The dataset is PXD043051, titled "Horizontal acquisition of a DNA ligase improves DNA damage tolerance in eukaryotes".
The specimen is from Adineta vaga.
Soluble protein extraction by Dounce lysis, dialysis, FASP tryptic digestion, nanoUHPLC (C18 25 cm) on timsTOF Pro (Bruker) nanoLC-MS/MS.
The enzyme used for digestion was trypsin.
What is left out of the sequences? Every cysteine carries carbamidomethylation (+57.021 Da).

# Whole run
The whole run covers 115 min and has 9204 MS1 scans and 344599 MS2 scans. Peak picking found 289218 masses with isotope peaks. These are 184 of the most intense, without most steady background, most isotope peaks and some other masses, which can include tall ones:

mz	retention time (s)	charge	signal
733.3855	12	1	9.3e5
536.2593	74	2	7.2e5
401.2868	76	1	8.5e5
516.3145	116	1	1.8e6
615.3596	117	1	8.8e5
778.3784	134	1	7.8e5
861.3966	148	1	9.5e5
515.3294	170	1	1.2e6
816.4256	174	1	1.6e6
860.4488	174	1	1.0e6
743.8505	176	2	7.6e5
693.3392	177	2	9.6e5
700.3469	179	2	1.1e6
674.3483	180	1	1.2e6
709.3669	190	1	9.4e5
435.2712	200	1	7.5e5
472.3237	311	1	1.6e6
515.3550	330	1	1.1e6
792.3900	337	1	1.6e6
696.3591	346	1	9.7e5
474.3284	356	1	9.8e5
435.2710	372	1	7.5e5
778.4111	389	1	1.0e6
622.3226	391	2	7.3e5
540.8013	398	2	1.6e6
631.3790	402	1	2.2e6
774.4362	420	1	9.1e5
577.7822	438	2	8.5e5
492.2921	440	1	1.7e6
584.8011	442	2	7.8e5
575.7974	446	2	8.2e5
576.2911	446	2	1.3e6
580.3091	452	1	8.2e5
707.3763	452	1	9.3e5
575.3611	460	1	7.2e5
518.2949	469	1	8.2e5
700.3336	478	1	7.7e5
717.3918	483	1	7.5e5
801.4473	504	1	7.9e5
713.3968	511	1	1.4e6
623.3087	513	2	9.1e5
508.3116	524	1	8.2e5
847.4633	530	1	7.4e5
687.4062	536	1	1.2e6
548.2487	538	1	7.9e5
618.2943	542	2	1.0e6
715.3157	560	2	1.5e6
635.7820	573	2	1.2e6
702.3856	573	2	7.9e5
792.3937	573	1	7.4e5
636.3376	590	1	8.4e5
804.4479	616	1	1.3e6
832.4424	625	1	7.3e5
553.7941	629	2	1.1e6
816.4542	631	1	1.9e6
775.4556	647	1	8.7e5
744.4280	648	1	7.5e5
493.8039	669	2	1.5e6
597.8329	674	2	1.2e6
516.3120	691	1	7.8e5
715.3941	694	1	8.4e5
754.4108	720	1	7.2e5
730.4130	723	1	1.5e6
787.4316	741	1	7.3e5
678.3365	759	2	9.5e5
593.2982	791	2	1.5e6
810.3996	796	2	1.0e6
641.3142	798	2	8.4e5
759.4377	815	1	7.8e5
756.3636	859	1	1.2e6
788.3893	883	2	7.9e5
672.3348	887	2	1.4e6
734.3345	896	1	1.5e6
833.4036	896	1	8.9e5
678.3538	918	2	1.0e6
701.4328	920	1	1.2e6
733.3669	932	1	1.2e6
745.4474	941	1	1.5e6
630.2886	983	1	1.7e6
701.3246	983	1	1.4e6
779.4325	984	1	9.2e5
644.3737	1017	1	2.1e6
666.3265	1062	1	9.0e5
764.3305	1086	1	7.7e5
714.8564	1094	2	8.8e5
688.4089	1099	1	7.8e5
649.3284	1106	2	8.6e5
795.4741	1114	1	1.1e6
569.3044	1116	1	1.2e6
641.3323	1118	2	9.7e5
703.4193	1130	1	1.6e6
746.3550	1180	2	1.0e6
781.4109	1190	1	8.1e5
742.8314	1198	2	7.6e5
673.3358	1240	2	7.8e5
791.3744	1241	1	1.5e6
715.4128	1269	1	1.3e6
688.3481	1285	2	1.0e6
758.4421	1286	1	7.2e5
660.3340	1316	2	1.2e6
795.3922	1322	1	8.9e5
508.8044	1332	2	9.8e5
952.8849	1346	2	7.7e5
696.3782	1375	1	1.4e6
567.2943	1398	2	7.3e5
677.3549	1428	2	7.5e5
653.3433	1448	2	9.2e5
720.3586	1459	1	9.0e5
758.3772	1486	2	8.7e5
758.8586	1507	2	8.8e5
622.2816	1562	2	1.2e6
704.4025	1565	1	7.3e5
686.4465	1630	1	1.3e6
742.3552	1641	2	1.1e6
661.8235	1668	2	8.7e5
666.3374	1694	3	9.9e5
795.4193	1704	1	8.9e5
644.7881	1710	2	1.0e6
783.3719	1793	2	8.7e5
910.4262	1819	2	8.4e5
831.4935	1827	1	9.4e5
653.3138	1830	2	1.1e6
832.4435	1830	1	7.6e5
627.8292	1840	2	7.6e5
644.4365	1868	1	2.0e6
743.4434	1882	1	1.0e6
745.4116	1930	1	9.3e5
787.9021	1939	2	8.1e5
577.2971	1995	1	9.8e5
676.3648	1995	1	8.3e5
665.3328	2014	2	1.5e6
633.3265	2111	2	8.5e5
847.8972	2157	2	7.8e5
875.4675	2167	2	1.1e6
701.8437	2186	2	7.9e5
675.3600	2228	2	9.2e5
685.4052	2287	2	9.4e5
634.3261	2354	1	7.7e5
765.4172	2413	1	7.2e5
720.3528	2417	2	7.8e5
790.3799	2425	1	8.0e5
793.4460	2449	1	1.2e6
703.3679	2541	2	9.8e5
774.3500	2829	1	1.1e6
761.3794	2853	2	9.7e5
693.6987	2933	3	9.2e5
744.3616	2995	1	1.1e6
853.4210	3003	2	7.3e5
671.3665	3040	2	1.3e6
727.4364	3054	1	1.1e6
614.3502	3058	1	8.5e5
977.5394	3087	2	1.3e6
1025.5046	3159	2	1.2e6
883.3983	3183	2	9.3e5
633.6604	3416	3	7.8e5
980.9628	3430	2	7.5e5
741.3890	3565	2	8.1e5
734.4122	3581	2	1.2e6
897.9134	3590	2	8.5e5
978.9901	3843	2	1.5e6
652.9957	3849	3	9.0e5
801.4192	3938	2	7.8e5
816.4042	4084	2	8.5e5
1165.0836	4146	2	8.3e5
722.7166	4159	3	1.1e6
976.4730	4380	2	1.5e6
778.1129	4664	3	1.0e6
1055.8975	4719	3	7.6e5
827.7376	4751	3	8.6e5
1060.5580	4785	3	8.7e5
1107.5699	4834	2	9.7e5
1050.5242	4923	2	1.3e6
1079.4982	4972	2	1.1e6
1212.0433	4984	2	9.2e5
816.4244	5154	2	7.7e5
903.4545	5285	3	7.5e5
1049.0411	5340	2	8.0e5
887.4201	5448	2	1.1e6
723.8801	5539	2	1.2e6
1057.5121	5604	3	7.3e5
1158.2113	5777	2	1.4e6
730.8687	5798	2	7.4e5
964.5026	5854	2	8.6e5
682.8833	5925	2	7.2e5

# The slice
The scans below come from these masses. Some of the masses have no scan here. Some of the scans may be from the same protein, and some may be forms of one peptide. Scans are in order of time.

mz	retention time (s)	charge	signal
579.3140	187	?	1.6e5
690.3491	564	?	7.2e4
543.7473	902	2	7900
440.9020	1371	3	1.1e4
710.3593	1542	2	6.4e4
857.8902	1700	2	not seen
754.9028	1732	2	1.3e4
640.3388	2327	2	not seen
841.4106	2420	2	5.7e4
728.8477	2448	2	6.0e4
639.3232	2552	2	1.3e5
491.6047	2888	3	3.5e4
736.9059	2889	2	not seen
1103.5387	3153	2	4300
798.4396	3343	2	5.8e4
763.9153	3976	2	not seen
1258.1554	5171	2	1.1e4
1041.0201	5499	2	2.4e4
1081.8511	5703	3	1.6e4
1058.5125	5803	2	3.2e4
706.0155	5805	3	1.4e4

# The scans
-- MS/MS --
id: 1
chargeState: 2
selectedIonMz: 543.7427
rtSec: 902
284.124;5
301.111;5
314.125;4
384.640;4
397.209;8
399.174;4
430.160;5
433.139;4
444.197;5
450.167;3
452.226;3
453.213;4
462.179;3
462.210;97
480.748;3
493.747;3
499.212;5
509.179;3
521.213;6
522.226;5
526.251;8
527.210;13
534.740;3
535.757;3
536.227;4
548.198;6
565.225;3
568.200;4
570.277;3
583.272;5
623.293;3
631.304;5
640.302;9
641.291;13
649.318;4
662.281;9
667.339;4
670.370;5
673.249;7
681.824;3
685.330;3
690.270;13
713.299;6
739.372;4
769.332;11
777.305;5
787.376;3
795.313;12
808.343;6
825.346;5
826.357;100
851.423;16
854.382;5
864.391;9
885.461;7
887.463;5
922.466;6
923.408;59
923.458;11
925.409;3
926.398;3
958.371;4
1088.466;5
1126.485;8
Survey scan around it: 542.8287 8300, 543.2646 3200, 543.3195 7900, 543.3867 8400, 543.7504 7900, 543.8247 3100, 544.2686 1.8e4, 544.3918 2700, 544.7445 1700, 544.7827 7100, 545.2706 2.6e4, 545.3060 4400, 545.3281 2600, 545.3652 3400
Call: YPGENEYSK, very high
Marked peaks:
397.209	y3
526.251	y4
640.302	y5
769.332	y6
826.357	y7
923.408	y8
462.210	y8 2+
690.270	b6
808.343	y7-H2O
673.249	b6-NH3
662.281	a6
534.740	p-H2O 2+
284.124	int(PGE)
430.160	int(GENE)
527.210	int(PGENE)

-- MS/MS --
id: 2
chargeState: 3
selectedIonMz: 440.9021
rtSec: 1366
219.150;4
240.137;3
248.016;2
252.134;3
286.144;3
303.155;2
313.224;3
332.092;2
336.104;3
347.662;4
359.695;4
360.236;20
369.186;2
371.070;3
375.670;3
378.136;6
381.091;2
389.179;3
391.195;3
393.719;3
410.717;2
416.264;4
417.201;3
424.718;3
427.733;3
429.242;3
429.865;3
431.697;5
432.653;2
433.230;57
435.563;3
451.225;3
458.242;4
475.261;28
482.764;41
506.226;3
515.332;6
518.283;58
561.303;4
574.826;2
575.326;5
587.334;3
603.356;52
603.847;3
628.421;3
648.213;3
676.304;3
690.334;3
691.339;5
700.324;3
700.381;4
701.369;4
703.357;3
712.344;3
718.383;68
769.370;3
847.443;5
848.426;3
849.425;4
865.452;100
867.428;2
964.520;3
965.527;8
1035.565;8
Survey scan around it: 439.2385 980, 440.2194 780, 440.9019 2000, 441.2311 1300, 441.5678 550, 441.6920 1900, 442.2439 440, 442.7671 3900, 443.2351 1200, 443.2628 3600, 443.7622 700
Call: DGIAVFDKDGKR, very high
Marked peaks:
360.236	y3
475.261	y4
603.356	y5
718.383	y6
359.695	y6 2+
865.452	y7
433.230	y7 2+
964.520	y8
482.764	y8 2+
1035.565	y9
518.283	y9 2+
574.826	y10 2+
847.443	y7-H2O
848.426	y7-NH3
424.718	y7-NH3 2+
700.324	b7-H2O
391.195	int(FDK)
506.226	int(FDKD)

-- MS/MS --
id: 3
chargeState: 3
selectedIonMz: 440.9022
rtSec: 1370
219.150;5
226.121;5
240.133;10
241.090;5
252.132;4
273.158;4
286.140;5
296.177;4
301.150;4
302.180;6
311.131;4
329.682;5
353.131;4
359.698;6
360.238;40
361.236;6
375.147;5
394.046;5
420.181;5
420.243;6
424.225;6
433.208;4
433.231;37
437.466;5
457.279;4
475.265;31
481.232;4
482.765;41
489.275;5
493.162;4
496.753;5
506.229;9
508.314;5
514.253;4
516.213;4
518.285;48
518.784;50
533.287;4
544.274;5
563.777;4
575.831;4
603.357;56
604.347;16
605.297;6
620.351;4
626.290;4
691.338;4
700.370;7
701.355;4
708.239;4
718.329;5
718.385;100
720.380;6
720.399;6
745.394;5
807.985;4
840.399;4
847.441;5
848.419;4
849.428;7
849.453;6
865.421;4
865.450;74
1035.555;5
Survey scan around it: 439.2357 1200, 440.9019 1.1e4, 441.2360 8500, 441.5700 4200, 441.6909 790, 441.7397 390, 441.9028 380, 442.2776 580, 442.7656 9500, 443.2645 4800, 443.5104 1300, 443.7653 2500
Same precursor as scan 2 and at about the same time. Shared peaks include that scan's y5, y6, y6 2+, y7, y7 2+, y8 2+, y9 and y9 2+.
Call: DGIAVFDKDGKR, very high
Marked peaks:
360.238	y3
475.265	y4
603.357	y5
302.180	y5 2+
718.385	y6
359.698	y6 2+
865.450	y7
433.231	y7 2+
482.765	y8 2+
1035.555	y9
518.285	y9 2+
286.140	b3
718.329	b7
481.232	b9 2+
700.370	y6-H2O
701.355	y6-NH3
847.441	y7-H2O
848.419	y7-NH3
424.225	y7-H2O 2+
301.150	int(KDG)
433.208	int(AVFD)
518.784	y9 2+ isotope

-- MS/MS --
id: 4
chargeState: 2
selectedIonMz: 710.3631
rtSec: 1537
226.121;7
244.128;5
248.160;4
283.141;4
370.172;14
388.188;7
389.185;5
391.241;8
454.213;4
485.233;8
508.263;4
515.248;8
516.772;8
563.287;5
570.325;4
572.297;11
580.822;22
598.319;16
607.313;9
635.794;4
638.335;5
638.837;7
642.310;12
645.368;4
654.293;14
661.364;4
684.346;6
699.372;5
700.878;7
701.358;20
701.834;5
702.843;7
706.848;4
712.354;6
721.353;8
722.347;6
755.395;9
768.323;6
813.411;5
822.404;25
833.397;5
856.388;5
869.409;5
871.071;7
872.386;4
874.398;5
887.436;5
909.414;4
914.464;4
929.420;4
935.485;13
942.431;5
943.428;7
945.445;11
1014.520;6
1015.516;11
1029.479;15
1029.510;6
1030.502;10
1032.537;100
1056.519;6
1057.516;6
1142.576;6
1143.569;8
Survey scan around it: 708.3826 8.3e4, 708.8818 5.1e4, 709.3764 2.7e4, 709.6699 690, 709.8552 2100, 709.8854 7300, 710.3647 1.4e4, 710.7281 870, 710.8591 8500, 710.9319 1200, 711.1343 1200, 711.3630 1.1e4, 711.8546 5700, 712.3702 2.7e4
Call: SGDKPITNTDLMK, very high
Marked peaks:
391.241	y3
607.313	y5
721.353	y6
822.404	y7
935.485	y8
1032.537	y9
516.772	y9 2+
580.822	y10 2+
638.335	y11 2+
388.188	b4
485.233	b5
598.319	b6
699.372	b7
813.411	b8
914.464	b9
1029.479	b10
515.248	b10 2+
1142.576	b11
1014.520	y9-H2O
1015.516	y9-NH3
508.263	y9-NH3 2+
572.297	y10-NH3 2+
370.172	b4-H2O
570.325	a6
701.358	p-H2O 2+
701.834	p-NH3 2+
244.128	int(DK)
642.310	int(PITNTD)
638.837	y11 2+ isotope
1143.569	b11 isotope

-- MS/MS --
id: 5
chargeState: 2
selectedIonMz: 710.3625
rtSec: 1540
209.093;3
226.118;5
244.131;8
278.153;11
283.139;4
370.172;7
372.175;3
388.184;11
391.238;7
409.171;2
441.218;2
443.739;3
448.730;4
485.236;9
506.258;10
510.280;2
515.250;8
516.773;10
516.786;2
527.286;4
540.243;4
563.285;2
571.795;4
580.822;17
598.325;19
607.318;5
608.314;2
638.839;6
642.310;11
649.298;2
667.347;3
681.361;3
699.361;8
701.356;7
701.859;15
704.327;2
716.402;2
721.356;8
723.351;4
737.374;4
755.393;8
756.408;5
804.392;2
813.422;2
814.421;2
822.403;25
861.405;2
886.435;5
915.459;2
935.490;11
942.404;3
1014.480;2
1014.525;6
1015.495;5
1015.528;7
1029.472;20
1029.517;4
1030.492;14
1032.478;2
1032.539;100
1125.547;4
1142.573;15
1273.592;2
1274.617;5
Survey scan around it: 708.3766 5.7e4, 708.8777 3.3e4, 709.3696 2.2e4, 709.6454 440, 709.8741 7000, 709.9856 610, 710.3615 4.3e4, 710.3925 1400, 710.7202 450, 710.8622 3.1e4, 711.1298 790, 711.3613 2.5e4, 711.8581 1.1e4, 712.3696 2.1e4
The same precursor as scan 4 and at about the same time. Shared peaks include scan 4's y3, y5, y6, y7, y8, y9, y9 2+ and y10 2+.
Call: SGDKPITNTDLMK, very high
Marked peaks:
278.153	y2
391.238	y3
506.258	y4
607.318	y5
721.356	y6
822.403	y7
935.490	y8
1032.539	y9
516.773	y9 2+
580.822	y10 2+
388.184	b4
485.236	b5
598.325	b6
699.361	b7
813.422	b8
1029.472	b10
515.250	b10 2+
1142.573	b11
571.795	b11 2+
1273.592	b12
704.327	y6-NH3
804.392	y7-H2O
1014.525	y9-H2O
1015.528	y9-NH3
370.172	b4-H2O
681.361	b7-H2O
448.730	b9-H2O 2+
1125.547	b11-NH3
563.285	b11-NH3 2+
701.356	p-H2O 2+
701.859	p-NH3 2+
244.131	int(DK)
527.286	int(PITNT)
642.310	int(PITNTD)
814.421	b8 isotope

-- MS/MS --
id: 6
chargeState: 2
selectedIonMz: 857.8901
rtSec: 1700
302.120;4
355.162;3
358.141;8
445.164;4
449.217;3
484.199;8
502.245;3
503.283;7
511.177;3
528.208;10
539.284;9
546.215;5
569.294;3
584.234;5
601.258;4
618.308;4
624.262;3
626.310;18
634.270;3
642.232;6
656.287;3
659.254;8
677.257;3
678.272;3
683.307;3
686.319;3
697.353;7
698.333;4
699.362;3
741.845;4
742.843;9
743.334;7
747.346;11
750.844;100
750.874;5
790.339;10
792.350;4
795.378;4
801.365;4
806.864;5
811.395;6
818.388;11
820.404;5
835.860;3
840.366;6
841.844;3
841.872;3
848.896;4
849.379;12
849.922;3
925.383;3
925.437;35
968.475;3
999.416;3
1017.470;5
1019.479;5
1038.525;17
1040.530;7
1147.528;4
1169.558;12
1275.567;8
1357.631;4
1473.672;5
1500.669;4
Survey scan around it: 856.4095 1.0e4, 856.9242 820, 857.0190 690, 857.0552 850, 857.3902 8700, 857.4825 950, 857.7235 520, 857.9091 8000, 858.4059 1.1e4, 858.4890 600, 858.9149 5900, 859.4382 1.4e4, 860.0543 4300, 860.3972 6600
Call: NQDSTMINNASGTYAK, very high
Marked peaks:
539.284	y5
626.310	y6
697.353	y7
811.395	y8
925.437	y9
1038.525	y10
1169.558	y11
1357.631	y13
358.141	b3
445.164	b4
546.215	b5
677.257	b6
790.339	b7
792.350	y15-NH3 2+
528.208	b5-H2O
659.254	b6-H2O
848.896	p-H2O 2+
849.379	p-NH3 2+

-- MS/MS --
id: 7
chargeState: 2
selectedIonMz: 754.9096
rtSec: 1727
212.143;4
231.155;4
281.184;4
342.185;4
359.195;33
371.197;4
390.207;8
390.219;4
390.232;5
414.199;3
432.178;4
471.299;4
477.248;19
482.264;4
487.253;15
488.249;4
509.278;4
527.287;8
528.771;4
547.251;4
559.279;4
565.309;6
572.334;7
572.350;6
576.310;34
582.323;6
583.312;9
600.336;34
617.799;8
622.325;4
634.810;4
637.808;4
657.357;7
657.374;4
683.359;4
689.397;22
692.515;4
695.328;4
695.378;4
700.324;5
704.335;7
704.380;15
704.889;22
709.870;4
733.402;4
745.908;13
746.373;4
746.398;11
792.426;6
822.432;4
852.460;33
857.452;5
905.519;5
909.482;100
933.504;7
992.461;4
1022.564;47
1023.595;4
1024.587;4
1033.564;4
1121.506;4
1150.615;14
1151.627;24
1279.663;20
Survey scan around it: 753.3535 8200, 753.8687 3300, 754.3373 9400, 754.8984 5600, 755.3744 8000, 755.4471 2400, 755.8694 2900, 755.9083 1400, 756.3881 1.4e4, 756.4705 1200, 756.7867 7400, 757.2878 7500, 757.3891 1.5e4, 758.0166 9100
Call: TKEQLGYIVSSGAR, very high
Marked peaks:
390.207	y4
477.248	y5
576.310	y6
689.397	y7
852.460	y8
909.482	y9
1022.564	y10
1150.615	y11
1279.663	y12
704.380	y13 2+
359.195	b3
487.253	b4
600.336	b5
657.357	b6
933.504	b8
559.279	y6-NH3
695.378	y13-H2O 2+
212.143	b2-H2O
582.323	b5-H2O
583.312	b5-NH3
745.908	p-H2O 2+
746.398	p-NH3 2+

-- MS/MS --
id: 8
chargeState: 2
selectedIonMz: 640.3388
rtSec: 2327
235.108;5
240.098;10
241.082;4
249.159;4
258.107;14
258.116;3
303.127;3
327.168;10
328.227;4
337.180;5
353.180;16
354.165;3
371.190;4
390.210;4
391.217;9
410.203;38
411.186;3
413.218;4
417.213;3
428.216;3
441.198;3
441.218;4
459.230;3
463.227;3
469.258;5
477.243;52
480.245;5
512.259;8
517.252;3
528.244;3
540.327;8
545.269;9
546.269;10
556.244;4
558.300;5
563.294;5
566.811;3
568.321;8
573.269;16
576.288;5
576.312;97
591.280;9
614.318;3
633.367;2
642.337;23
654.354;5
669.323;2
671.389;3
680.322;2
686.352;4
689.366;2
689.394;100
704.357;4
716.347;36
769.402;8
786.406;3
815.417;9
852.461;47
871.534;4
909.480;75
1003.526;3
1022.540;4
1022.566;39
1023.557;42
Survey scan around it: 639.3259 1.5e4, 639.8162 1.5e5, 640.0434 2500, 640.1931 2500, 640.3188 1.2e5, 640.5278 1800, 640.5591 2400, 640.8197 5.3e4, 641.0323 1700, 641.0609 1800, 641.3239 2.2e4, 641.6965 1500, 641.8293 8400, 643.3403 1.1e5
Against scan 7, this peptide measures about 229.14 Da lighter. Recurring here: that scan's y4, y5, y6, y7, y8, y9 and y10. Shifted by that mass: scan 7's b4 to 258.107 (b2 here), b5 to 371.190 (b3 here), b6 to 428.216 (b4 here), b8 to 704.357 (b6 here).
Call: EQLGYIVSSGAR, very high
Marked peaks:
390.210	y4
477.243	y5
576.312	y6
689.394	y7
852.461	y8
909.480	y9
1022.566	y10
258.107	b2
371.190	b3
428.216	b4
591.280	b5
704.357	b6
459.230	y5-H2O
558.300	y6-H2O
671.389	y7-H2O
566.811	y11-H2O 2+
240.098	b2-H2O
241.082	b2-NH3
353.180	b3-H2O
354.165	b3-NH3
410.203	b4-H2O
411.186	b4-NH3
573.269	b5-H2O
686.352	b6-H2O
786.406	b7-NH3

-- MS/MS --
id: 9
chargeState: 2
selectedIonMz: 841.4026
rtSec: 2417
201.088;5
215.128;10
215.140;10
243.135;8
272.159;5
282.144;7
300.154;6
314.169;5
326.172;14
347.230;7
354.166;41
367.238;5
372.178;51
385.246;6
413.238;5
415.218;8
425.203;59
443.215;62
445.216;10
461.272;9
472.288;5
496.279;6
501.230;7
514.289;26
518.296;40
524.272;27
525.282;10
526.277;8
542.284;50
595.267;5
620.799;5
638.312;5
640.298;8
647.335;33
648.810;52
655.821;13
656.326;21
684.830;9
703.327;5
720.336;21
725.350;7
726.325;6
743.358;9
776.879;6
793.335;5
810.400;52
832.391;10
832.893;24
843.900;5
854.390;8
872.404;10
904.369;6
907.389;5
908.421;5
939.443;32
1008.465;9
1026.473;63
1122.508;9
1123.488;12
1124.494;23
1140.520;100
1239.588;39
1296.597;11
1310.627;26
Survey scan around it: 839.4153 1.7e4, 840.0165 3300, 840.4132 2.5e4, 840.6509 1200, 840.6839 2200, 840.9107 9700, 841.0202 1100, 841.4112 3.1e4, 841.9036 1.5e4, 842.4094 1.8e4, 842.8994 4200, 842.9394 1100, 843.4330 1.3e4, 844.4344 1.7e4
Call: ELEAVNSEYEGNLSK, very high
Marked peaks:
347.230	y3
461.272	y4
518.296	y5
647.335	y6
810.400	y7
939.443	y8
1026.473	y9
1140.520	y10
1239.588	y11
1310.627	y12
655.821	y12 2+
720.336	y13 2+
776.879	y14 2+
243.135	b2
372.178	b3
443.215	b4
542.284	b5
656.326	b6
743.358	b7
872.404	b8
1008.465	y9-H2O
1122.508	y10-H2O
1123.488	y10-NH3
354.166	b3-H2O
425.203	b4-H2O
524.272	b5-H2O
638.312	b6-H2O
725.350	b7-H2O
854.390	b8-H2O
215.140	a2
415.218	a4
514.289	a5
832.391	p-H2O 2+
832.893	p-NH3 2+
201.088	int(EA)
282.144	int(EAV-H2O)
300.154	int(EAV)
413.238	int(LEAV)

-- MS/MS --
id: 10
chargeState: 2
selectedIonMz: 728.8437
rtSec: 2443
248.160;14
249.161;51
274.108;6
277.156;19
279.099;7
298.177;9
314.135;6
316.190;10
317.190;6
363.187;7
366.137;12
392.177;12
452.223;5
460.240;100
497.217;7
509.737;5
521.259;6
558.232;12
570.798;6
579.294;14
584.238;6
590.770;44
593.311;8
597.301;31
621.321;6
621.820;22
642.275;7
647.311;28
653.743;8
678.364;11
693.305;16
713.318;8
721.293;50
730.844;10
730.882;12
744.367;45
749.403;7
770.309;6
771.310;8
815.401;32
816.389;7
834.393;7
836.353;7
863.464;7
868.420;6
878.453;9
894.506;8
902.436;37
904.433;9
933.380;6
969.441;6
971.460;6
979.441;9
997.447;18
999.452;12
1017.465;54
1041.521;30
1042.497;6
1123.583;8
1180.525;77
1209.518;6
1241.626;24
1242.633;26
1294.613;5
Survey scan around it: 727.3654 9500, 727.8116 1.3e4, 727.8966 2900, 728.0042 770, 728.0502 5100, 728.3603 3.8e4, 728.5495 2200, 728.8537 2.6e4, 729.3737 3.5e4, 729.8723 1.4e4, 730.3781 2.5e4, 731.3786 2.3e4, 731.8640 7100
Call: YLYDSAFHPDTK, very high
Marked peaks:
248.160	y2
363.187	y3
460.240	y4
597.301	y5
744.367	y6
815.401	y7
902.436	y8
1017.465	y9
1180.525	y10
590.770	y10 2+
647.311	y11 2+
277.156	b2
642.275	b5
713.318	b6
997.447	b8
1209.518	b10
579.294	y5-H2O
999.452	y9-H2O
979.441	b8-H2O
249.161	a2
969.441	a8
279.099	int(YD)
314.135	int(PDT)
497.217	int(FHPD)

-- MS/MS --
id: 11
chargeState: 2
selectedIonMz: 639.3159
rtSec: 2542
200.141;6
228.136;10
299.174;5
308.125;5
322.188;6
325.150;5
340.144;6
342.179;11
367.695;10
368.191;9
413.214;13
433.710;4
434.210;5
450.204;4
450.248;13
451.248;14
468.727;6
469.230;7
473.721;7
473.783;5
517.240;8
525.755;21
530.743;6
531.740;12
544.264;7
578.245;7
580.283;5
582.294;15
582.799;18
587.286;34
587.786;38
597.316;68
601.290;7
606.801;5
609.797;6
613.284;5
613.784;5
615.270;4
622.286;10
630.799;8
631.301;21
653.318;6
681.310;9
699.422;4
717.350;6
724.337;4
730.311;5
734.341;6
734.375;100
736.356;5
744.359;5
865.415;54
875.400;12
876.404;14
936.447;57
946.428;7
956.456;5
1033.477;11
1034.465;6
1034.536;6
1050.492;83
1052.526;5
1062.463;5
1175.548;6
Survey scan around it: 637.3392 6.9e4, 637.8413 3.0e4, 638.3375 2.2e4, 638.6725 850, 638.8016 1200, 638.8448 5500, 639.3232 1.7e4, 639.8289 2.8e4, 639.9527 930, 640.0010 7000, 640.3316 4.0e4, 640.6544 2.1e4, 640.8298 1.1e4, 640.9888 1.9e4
Call: NLNAMHFQFR, very high
Marked peaks:
322.188	y2
450.248	y3
597.316	y4
734.375	y5
367.695	y5 2+
865.415	y6
936.447	y7
468.727	y7 2+
1050.492	y8
525.755	y8 2+
582.294	y9 2+
228.136	b2
342.179	b3
413.214	b4
544.264	b5
681.310	b6
956.456	b8
580.283	y4-NH3
717.350	y5-NH3
1033.477	y8-NH3
517.240	y8-NH3 2+
325.150	b3-NH3
200.141	a2
653.318	a6
630.799	p-NH3 2+
299.174	int(LNA)
340.144	int(AMH)
469.230	y7 2+ isotope
582.799	y9 2+ isotope

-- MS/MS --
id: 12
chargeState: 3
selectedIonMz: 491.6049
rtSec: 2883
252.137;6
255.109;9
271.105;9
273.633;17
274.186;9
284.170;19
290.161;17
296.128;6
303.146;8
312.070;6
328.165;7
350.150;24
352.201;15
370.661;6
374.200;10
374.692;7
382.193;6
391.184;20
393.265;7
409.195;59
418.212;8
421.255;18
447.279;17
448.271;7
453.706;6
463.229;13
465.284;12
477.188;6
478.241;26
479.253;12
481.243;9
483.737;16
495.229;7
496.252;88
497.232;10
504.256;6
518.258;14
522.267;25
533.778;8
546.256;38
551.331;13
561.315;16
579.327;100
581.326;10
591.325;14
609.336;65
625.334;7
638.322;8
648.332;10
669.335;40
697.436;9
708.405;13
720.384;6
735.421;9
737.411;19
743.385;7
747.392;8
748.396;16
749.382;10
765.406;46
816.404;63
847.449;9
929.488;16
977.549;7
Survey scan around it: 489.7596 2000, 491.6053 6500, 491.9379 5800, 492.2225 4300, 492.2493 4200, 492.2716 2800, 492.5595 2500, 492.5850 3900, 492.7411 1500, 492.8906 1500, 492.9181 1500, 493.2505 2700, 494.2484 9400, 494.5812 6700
Call: HLTINWVIPDHK, very high
Marked peaks:
284.170	y2
496.252	y4
609.336	y5
708.405	y6
561.315	y9 2+
352.201	b3
465.284	b4
579.327	b5
290.161	b5 2+
765.406	b6
977.549	b8
478.241	y4-H2O
591.325	y5-H2O
447.279	b4-H2O
747.392	b6-H2O
374.200	b6-H2O 2+
374.692	b6-NH3 2+
847.449	b7-NH3
551.331	a5
737.411	a6
350.150	int(PDH)
463.229	int(IPDH)
Further peaks fit a co-eluting peptide: RDHHLFFEAFR (3+), giving b3 409.195, y4 522.267, b4 546.256, y5 669.335, y6 816.404, y7 929.488

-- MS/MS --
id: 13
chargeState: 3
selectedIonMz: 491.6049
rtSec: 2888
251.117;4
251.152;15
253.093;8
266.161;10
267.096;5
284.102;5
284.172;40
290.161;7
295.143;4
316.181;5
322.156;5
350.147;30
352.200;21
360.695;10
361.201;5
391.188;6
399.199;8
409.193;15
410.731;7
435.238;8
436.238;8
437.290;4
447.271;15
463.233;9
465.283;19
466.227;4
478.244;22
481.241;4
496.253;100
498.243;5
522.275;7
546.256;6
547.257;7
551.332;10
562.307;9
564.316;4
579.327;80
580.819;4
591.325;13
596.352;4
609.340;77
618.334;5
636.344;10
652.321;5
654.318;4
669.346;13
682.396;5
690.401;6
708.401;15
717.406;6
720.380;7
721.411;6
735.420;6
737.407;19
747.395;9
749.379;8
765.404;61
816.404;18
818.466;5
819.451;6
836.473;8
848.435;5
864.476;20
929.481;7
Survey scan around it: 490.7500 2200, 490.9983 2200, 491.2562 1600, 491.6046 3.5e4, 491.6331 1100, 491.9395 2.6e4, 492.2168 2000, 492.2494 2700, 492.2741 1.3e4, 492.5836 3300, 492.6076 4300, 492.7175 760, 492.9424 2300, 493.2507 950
The same precursor as scan 12 and at about the same time. The peaks in common include scan 12's b3, b4, b5, b6, y2, y4, y5 and y6.
Call: HLTINWVIPDHK, very high
Marked peaks:
284.172	y2
399.199	y3
496.253	y4
609.340	y5
708.401	y6
251.152	b2
352.200	b3
465.283	b4
579.327	b5
765.404	b6
864.476	b7
266.161	y2-H2O
478.244	y4-H2O
591.325	y5-H2O
690.401	y6-H2O
447.271	b4-H2O
562.307	b5-NH3
747.395	b6-H2O
437.290	a4
551.332	a5
737.407	a6
253.093	int(DH)
350.147	int(PDH)
463.233	int(IPDH)

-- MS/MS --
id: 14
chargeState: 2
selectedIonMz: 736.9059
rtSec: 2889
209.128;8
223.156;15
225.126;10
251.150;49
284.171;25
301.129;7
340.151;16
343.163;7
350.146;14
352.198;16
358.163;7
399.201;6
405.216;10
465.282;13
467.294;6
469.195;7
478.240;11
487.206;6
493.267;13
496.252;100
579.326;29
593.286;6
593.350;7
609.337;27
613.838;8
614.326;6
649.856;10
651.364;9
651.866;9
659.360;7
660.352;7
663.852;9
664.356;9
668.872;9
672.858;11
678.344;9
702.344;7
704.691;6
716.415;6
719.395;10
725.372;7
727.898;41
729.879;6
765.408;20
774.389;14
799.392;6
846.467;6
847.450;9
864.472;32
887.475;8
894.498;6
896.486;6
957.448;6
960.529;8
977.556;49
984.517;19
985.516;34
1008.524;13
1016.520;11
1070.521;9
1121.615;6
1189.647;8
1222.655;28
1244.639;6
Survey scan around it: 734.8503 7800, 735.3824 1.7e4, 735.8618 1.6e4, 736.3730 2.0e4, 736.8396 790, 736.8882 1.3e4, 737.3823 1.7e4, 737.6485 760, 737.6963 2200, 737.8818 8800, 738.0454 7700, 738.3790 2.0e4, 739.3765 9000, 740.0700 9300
Same neutral mass as scan 12, in a different charge state and at about the same time. Shared peaks include that scan's b3, b4, b5, b6, b8, y2, y4 and y5.
Call: HLTINWVIPDHK, very high
Marked peaks:
284.171	y2
399.201	y3
496.252	y4
609.337	y5
1008.524	y8
1121.615	y9
1222.655	y10
251.150	b2
352.198	b3
465.282	b4
579.326	b5
765.408	b6
864.472	b7
977.556	b8
1189.647	b10
663.852	b11 2+
478.240	y4-H2O
846.467	b7-H2O
847.450	b7-NH3
960.529	b8-NH3
223.156	a2
727.898	p-H2O 2+
301.129	int(NW)
350.146	int(PDH)
664.356	b11 2+ isotope

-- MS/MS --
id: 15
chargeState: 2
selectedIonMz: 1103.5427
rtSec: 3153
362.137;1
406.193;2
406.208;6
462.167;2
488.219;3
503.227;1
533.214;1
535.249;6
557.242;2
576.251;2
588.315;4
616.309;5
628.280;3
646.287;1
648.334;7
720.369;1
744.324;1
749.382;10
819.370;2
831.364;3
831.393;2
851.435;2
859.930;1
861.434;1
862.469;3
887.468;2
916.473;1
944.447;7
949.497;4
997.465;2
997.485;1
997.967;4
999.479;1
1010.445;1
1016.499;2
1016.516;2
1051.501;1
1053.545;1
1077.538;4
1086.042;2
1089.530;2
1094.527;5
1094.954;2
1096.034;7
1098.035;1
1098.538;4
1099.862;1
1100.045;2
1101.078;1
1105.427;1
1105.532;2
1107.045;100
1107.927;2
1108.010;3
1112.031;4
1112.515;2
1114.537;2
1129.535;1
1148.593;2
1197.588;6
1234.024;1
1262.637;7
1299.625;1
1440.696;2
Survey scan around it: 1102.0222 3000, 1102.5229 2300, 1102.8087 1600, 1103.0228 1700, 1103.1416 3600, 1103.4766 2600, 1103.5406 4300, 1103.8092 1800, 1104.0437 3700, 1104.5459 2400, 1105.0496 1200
Call: IVCDSAGQLNAQSITLEGSSR, very high
Marked peaks:
406.208	y4
535.249	y5
648.334	y6
749.382	y7
862.469	y8
949.497	y9
1148.593	y11
1262.637	y12
859.930	y17 2+
997.465	y19 2+
488.219	b4
646.287	b6
831.364	b8
944.447	b9
1129.535	b11
851.435	y17-NH3 2+
557.242	b5-H2O
628.280	b6-H2O
1112.515	b11-NH3
1440.696	b14-NH3
1094.527	p-H2O 2+
462.167	int(VCDS)
997.967	y19 2+ isotope

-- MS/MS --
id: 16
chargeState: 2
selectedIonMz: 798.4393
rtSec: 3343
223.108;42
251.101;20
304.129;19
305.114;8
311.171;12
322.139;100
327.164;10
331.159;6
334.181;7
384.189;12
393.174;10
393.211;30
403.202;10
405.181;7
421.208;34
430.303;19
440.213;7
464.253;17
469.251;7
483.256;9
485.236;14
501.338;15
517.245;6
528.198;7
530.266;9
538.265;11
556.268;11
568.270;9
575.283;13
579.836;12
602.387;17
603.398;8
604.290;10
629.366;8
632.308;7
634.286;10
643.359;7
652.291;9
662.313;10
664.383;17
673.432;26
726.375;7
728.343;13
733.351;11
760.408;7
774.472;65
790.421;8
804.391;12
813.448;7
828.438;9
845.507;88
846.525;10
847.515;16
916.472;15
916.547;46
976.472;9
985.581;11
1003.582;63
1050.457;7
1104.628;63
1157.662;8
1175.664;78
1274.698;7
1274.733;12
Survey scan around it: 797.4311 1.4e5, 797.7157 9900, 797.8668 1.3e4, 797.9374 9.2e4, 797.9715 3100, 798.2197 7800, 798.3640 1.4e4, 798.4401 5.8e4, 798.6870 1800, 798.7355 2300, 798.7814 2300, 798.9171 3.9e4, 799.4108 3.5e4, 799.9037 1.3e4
Call: SYAVATSAATATALGLK, very high
Marked peaks:
430.303	y4
501.338	y5
602.387	y6
774.472	y8
845.507	y9
916.547	y10
1003.582	y11
1104.628	y12
1175.664	y13
1274.733	y14
251.101	b2
322.139	b3
421.208	b4
1157.662	y13-H2O
664.383	y15-H2O 2+
304.129	b3-H2O
403.202	b4-H2O
575.283	b6-H2O
662.313	b7-H2O
733.351	b8-H2O
804.391	b9-H2O
976.472	b11-H2O
223.108	a2
393.211	a4
331.159	int(ATSA)

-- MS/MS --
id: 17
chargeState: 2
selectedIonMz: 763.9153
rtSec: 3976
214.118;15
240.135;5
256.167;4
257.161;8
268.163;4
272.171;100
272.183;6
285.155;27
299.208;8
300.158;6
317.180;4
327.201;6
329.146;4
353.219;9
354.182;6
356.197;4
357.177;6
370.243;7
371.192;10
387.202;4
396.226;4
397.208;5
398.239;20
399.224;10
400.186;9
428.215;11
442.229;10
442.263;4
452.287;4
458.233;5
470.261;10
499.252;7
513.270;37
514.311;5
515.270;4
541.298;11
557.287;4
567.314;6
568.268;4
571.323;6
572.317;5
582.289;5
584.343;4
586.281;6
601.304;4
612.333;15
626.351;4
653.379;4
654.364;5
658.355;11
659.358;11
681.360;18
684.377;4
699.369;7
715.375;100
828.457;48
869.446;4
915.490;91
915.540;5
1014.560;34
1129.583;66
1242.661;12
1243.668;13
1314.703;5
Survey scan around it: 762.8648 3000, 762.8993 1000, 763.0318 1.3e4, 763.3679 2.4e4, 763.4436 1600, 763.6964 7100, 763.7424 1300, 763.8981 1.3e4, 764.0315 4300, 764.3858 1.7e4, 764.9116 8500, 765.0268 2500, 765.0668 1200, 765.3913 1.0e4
Call: AAAALDVSIGSLADPR, very high
Marked peaks:
272.171	y2
387.202	y3
458.233	y4
571.323	y5
658.355	y6
715.375	y7
828.457	y8
915.490	y9
1014.560	y10
1129.583	y11
1242.661	y12
214.118	b3
285.155	b4
398.239	b5
513.270	b6
612.333	b7
699.369	b8
681.360	b8-H2O
257.161	a4
370.243	a5
584.343	a7
256.167	int(AAL)
327.201	int(AAAL)
371.192	int(AALD)
397.208	int(LADP)
399.224	int(ALDV)
1243.668	y12 isotope

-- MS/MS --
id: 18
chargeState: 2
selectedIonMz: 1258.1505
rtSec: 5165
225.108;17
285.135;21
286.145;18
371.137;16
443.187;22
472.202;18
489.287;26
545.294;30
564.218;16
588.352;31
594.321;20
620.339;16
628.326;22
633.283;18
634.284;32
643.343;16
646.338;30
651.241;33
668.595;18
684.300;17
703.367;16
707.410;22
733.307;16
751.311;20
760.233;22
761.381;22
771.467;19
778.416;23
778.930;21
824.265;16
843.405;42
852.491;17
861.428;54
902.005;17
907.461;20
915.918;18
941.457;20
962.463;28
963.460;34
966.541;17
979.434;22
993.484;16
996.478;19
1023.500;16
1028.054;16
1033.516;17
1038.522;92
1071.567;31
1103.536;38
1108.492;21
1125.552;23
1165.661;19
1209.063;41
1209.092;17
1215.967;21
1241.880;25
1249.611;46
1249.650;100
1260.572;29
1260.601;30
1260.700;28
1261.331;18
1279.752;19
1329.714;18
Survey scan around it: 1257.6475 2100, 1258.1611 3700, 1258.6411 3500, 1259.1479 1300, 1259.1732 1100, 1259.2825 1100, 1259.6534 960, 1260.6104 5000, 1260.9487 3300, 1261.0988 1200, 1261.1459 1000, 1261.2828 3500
Call: HFFLTTNPLNLLASNEQLDEAK, high
Marked peaks:
703.367	y6
285.135	b2
545.294	b4
646.338	b5
861.428	b7
1071.567	b9
628.326	b5-H2O
941.457	b8-NH3
1249.650	p-NH3 2+

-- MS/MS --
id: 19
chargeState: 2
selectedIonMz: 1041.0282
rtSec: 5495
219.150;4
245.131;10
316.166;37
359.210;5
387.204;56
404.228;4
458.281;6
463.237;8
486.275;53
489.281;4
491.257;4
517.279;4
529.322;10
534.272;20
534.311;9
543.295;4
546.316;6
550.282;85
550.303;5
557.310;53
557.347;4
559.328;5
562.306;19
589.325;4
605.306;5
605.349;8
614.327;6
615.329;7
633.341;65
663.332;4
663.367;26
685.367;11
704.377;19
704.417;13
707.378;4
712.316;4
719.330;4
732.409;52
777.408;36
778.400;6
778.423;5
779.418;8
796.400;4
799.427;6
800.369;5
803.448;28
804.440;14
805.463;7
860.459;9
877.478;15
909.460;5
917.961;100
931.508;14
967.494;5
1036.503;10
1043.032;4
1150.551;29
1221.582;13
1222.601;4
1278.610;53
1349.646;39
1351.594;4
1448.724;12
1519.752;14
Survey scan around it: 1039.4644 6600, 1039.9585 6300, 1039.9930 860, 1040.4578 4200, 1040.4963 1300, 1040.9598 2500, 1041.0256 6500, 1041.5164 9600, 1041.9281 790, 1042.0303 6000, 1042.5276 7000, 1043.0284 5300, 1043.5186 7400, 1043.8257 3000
Call: FVPFAAVAGANCVNLPFMR, very high
Marked peaks:
550.282	y4
663.367	y5
777.408	y6
1036.503	y8
1150.551	y9
1221.582	y10
1278.610	y11
1349.646	y12
1448.724	y13
1519.752	y14
917.961	y17 2+
967.494	y18 2+
562.306	b5
633.341	b6
732.409	b7
803.448	b8
860.459	b9
931.508	b10
615.329	b6-H2O
219.150	a2
534.311	a5
605.349	a6
704.417	a7
245.131	int(PF)
316.166	int(PFA)
387.204	int(PFAA)
486.275	int(PFAAV)
557.310	int(PFAAVA)

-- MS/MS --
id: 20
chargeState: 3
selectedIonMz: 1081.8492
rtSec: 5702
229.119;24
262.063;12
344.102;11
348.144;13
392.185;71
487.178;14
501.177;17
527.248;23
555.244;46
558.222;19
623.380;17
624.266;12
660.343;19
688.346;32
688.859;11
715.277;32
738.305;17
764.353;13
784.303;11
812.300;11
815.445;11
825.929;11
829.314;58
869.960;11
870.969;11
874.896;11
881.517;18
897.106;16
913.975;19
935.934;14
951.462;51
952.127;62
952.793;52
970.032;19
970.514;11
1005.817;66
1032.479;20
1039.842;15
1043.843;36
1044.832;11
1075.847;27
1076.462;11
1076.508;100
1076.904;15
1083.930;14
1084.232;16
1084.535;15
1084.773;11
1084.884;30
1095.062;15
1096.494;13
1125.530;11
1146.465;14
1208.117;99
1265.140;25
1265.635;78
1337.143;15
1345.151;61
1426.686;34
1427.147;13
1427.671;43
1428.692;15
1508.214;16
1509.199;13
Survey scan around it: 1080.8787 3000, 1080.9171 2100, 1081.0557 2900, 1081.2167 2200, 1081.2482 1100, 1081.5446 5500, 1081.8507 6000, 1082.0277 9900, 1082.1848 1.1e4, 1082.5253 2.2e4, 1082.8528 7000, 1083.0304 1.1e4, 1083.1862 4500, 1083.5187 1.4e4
Call: DLYYCNPESYLSHLIGHEGDGSLLSYLK, low or DIYYCNPESYLSHLIGHEGDGSLLSYLK, very low
The I/L forms fit the peaks equally well.
Marked peaks (top candidate):
623.380	y5
688.346	y13 2+
869.960	y16 2+
1095.062	y20 2+
1208.117	y22 2+
1265.140	y23 2+
1345.151	y24 2+
1426.686	y25 2+
951.462	y25 3+
1508.214	y26 2+
1005.817	y26 3+
229.119	b2
392.185	b3
555.244	b4
715.277	b5
829.314	b6
1096.494	b18 2+
812.300	b6-NH3
527.248	a4
1075.847	p-H2O 3+
501.177	int(CNPE)

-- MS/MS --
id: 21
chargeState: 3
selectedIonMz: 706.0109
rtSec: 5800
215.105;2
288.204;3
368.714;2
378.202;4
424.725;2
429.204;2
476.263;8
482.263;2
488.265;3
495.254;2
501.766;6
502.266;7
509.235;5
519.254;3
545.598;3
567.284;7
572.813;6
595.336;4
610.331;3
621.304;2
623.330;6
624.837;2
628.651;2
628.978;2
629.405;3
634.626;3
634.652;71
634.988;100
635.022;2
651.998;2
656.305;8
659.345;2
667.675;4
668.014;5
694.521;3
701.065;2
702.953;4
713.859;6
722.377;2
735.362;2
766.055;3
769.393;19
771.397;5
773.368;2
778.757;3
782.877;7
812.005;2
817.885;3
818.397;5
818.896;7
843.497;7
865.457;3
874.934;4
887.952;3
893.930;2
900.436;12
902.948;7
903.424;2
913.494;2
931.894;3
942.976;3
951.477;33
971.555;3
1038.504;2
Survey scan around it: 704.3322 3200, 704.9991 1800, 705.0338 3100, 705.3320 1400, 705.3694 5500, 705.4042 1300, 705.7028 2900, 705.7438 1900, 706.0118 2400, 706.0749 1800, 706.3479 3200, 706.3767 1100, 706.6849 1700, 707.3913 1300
Call: DVPGIAHFLEHMLFMGSSK, high
Marked peaks:
378.202	y4
509.235	y5
656.305	y6
769.393	y7
900.436	y8
519.254	y9 2+
713.859	y12 2+
817.885	y14 2+
902.948	y16 2+
951.477	y17 2+
634.652	y17 3+
667.675	y18 3+
215.105	b2
482.263	b5
773.368	y13-H2O 2+
893.930	y16-H2O 2+
942.976	y17-NH3 2+
476.263	int(PGIAH)
623.330	int(PGIAHF)
634.988	y17 3+ isotope
668.014	y18 3+ isotope

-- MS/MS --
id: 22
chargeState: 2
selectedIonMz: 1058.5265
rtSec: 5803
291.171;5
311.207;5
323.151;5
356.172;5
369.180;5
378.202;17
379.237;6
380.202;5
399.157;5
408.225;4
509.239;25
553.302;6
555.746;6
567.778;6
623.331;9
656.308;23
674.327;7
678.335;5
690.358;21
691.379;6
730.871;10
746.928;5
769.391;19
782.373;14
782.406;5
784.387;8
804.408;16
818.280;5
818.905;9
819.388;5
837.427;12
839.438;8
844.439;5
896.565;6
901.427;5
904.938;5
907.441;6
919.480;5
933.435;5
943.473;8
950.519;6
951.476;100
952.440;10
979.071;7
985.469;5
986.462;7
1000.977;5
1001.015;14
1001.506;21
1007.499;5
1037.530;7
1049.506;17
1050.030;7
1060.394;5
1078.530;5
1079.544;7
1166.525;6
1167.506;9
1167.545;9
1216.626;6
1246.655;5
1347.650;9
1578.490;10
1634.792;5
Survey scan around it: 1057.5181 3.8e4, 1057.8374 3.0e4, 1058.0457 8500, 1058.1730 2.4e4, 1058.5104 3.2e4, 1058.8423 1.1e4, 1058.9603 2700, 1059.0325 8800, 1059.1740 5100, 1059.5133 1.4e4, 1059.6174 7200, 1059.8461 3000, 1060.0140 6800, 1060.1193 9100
Same neutral mass as scan 21, at another charge and at about the same time. Recurring here: scan 21's y4, y5, y6, y7 and y17 2+.
Call: DVPGIAHFLEHMLFMGSSK, very high
Marked peaks:
378.202	y4
509.239	y5
656.308	y6
769.391	y7
1166.525	y10
782.373	y13 2+
1634.792	y14
951.476	y17 2+
1001.015	y18 2+
369.180	b4
553.302	b6
690.358	b7
837.427	b8
950.519	b9
1079.544	b10
1216.626	b11
1347.650	b12
674.327	b12 2+
730.871	b13 2+
804.408	b14 2+
985.469	b18 2+
1049.506	p-H2O 2+
356.172	int(AHF)
623.331	int(PGIAHF)

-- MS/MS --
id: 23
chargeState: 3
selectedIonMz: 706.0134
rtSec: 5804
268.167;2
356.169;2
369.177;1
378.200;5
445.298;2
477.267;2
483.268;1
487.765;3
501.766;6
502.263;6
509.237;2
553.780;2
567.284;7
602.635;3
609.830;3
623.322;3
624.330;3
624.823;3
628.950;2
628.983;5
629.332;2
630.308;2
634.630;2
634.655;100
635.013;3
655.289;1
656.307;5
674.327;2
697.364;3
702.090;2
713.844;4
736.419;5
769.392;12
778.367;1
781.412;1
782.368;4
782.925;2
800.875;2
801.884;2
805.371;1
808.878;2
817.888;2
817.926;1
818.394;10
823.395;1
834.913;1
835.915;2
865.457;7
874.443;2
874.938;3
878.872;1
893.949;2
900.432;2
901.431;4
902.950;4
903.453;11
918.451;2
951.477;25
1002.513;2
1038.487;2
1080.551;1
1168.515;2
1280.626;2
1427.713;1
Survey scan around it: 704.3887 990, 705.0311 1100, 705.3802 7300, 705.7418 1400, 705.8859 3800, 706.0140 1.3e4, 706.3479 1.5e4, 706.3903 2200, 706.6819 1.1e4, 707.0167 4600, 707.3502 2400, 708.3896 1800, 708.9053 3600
The same precursor as scan 21 and at about the same time. Recurring here: that scan's y6, y7, y8, y12 2+, y14 2+, y16 2+, y17 2+ and y17 3+.
Call: DVPGIAHFLEHMLFMGSSK, very high
Marked peaks:
378.200	y4
509.237	y5
656.307	y6
769.392	y7
900.432	y8
713.844	y12 2+
782.368	y13 2+
817.888	y14 2+
874.443	y15 2+
902.950	y16 2+
951.477	y17 2+
634.655	y17 3+
369.177	b4
674.327	b12 2+
808.878	y14-H2O 2+
893.949	y16-H2O 2+
268.167	int(PGI)
356.169	int(AHF)
874.938	y15 2+ isotope

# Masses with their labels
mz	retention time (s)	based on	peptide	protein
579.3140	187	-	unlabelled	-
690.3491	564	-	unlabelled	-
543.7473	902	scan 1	YPGENEYSK	Insulin-degrading enzyme (A0A814SU56)
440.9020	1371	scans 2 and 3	DGIAVFDKDGKR	Sidoreflexin (A0A815H8X1)
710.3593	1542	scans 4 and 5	SGDKPITNTDLMK	Sidoreflexin (A0A815H8X1)
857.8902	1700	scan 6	NQDSTMINNASGTYAK	DNA polymerase alpha subunit B (A0A813ZE41)
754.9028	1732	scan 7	TKEQLGYIVSSGAR	a variant or close relative of Insulin-degrading enzyme (A0A814SU56)
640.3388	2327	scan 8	EQLGYIVSSGAR	a variant or close relative of Insulin-degrading enzyme (A0A814SU56)
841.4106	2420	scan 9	ELEAVNSEYEGNLSK	Insulin-degrading enzyme (A0A814SU56)
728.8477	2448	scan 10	YLYDSAFHPDTK	Sidoreflexin (A0A815H8X1)
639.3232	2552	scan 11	NLNAMHFQFR	Insulin-degrading enzyme (A0A814SU56)
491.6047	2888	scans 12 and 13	HLTINWVIPDHK	Insulin-degrading enzyme (A0A814SU56)
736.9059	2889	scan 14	HLTINWVIPDHK	Insulin-degrading enzyme (A0A814SU56)
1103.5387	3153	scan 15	IVCDSAGQLNAQSITLEGSSR	DNA polymerase alpha subunit B (A0A813ZE41)
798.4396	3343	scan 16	SYAVATSAATATALGLK	a variant or close relative of Sidoreflexin (A0A815H8X1)
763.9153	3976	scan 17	AAAALDVSIGSLADPR	a variant or close relative of Insulin-degrading enzyme (A0A814SU56)
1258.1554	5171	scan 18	HFFLTTNPLNLLASNEQLDEAK	Sidoreflexin (A0A815H8X1)
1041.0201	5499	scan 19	FVPFAAVAGANCVNLPFMR	Sidoreflexin (A0A815H8X1)
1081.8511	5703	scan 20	DLYYCNPESYLSHLIGHEGDGSLLSYLK (I or L uncertain)	a variant or close relative of Insulin-degrading enzyme (A0A814SU56)
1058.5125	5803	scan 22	DVPGIAHFLEHMLFMGSSK	Insulin-degrading enzyme (A0A814SU56)
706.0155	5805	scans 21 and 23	DVPGIAHFLEHMLFMGSSK	Insulin-degrading enzyme (A0A814SU56)

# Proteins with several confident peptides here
- Scans 1, 7, 8, 9, 11, 12, 13, 14, 17, 20, 21, 22 and 23: 9 peptides of Insulin-degrading enzyme (EDS130_LOCUS22661, A0A814SU56, Adineta ricciae) or of its close relatives.
- Scans 2, 3, 4, 5, 10, 16, 18 and 19: 6 peptides of Sidoreflexin (BJG266_LOCUS32330, A0A815H8X1, Adineta steineri) or of its close relatives.
- Scans 6 and 15: 2 peptides of DNA polymerase alpha subunit B (QVE165_LOCUS9261, A0A813ZE41, Adineta steineri). These scans cover residues 391-411 and 687-702 of its 729 residues.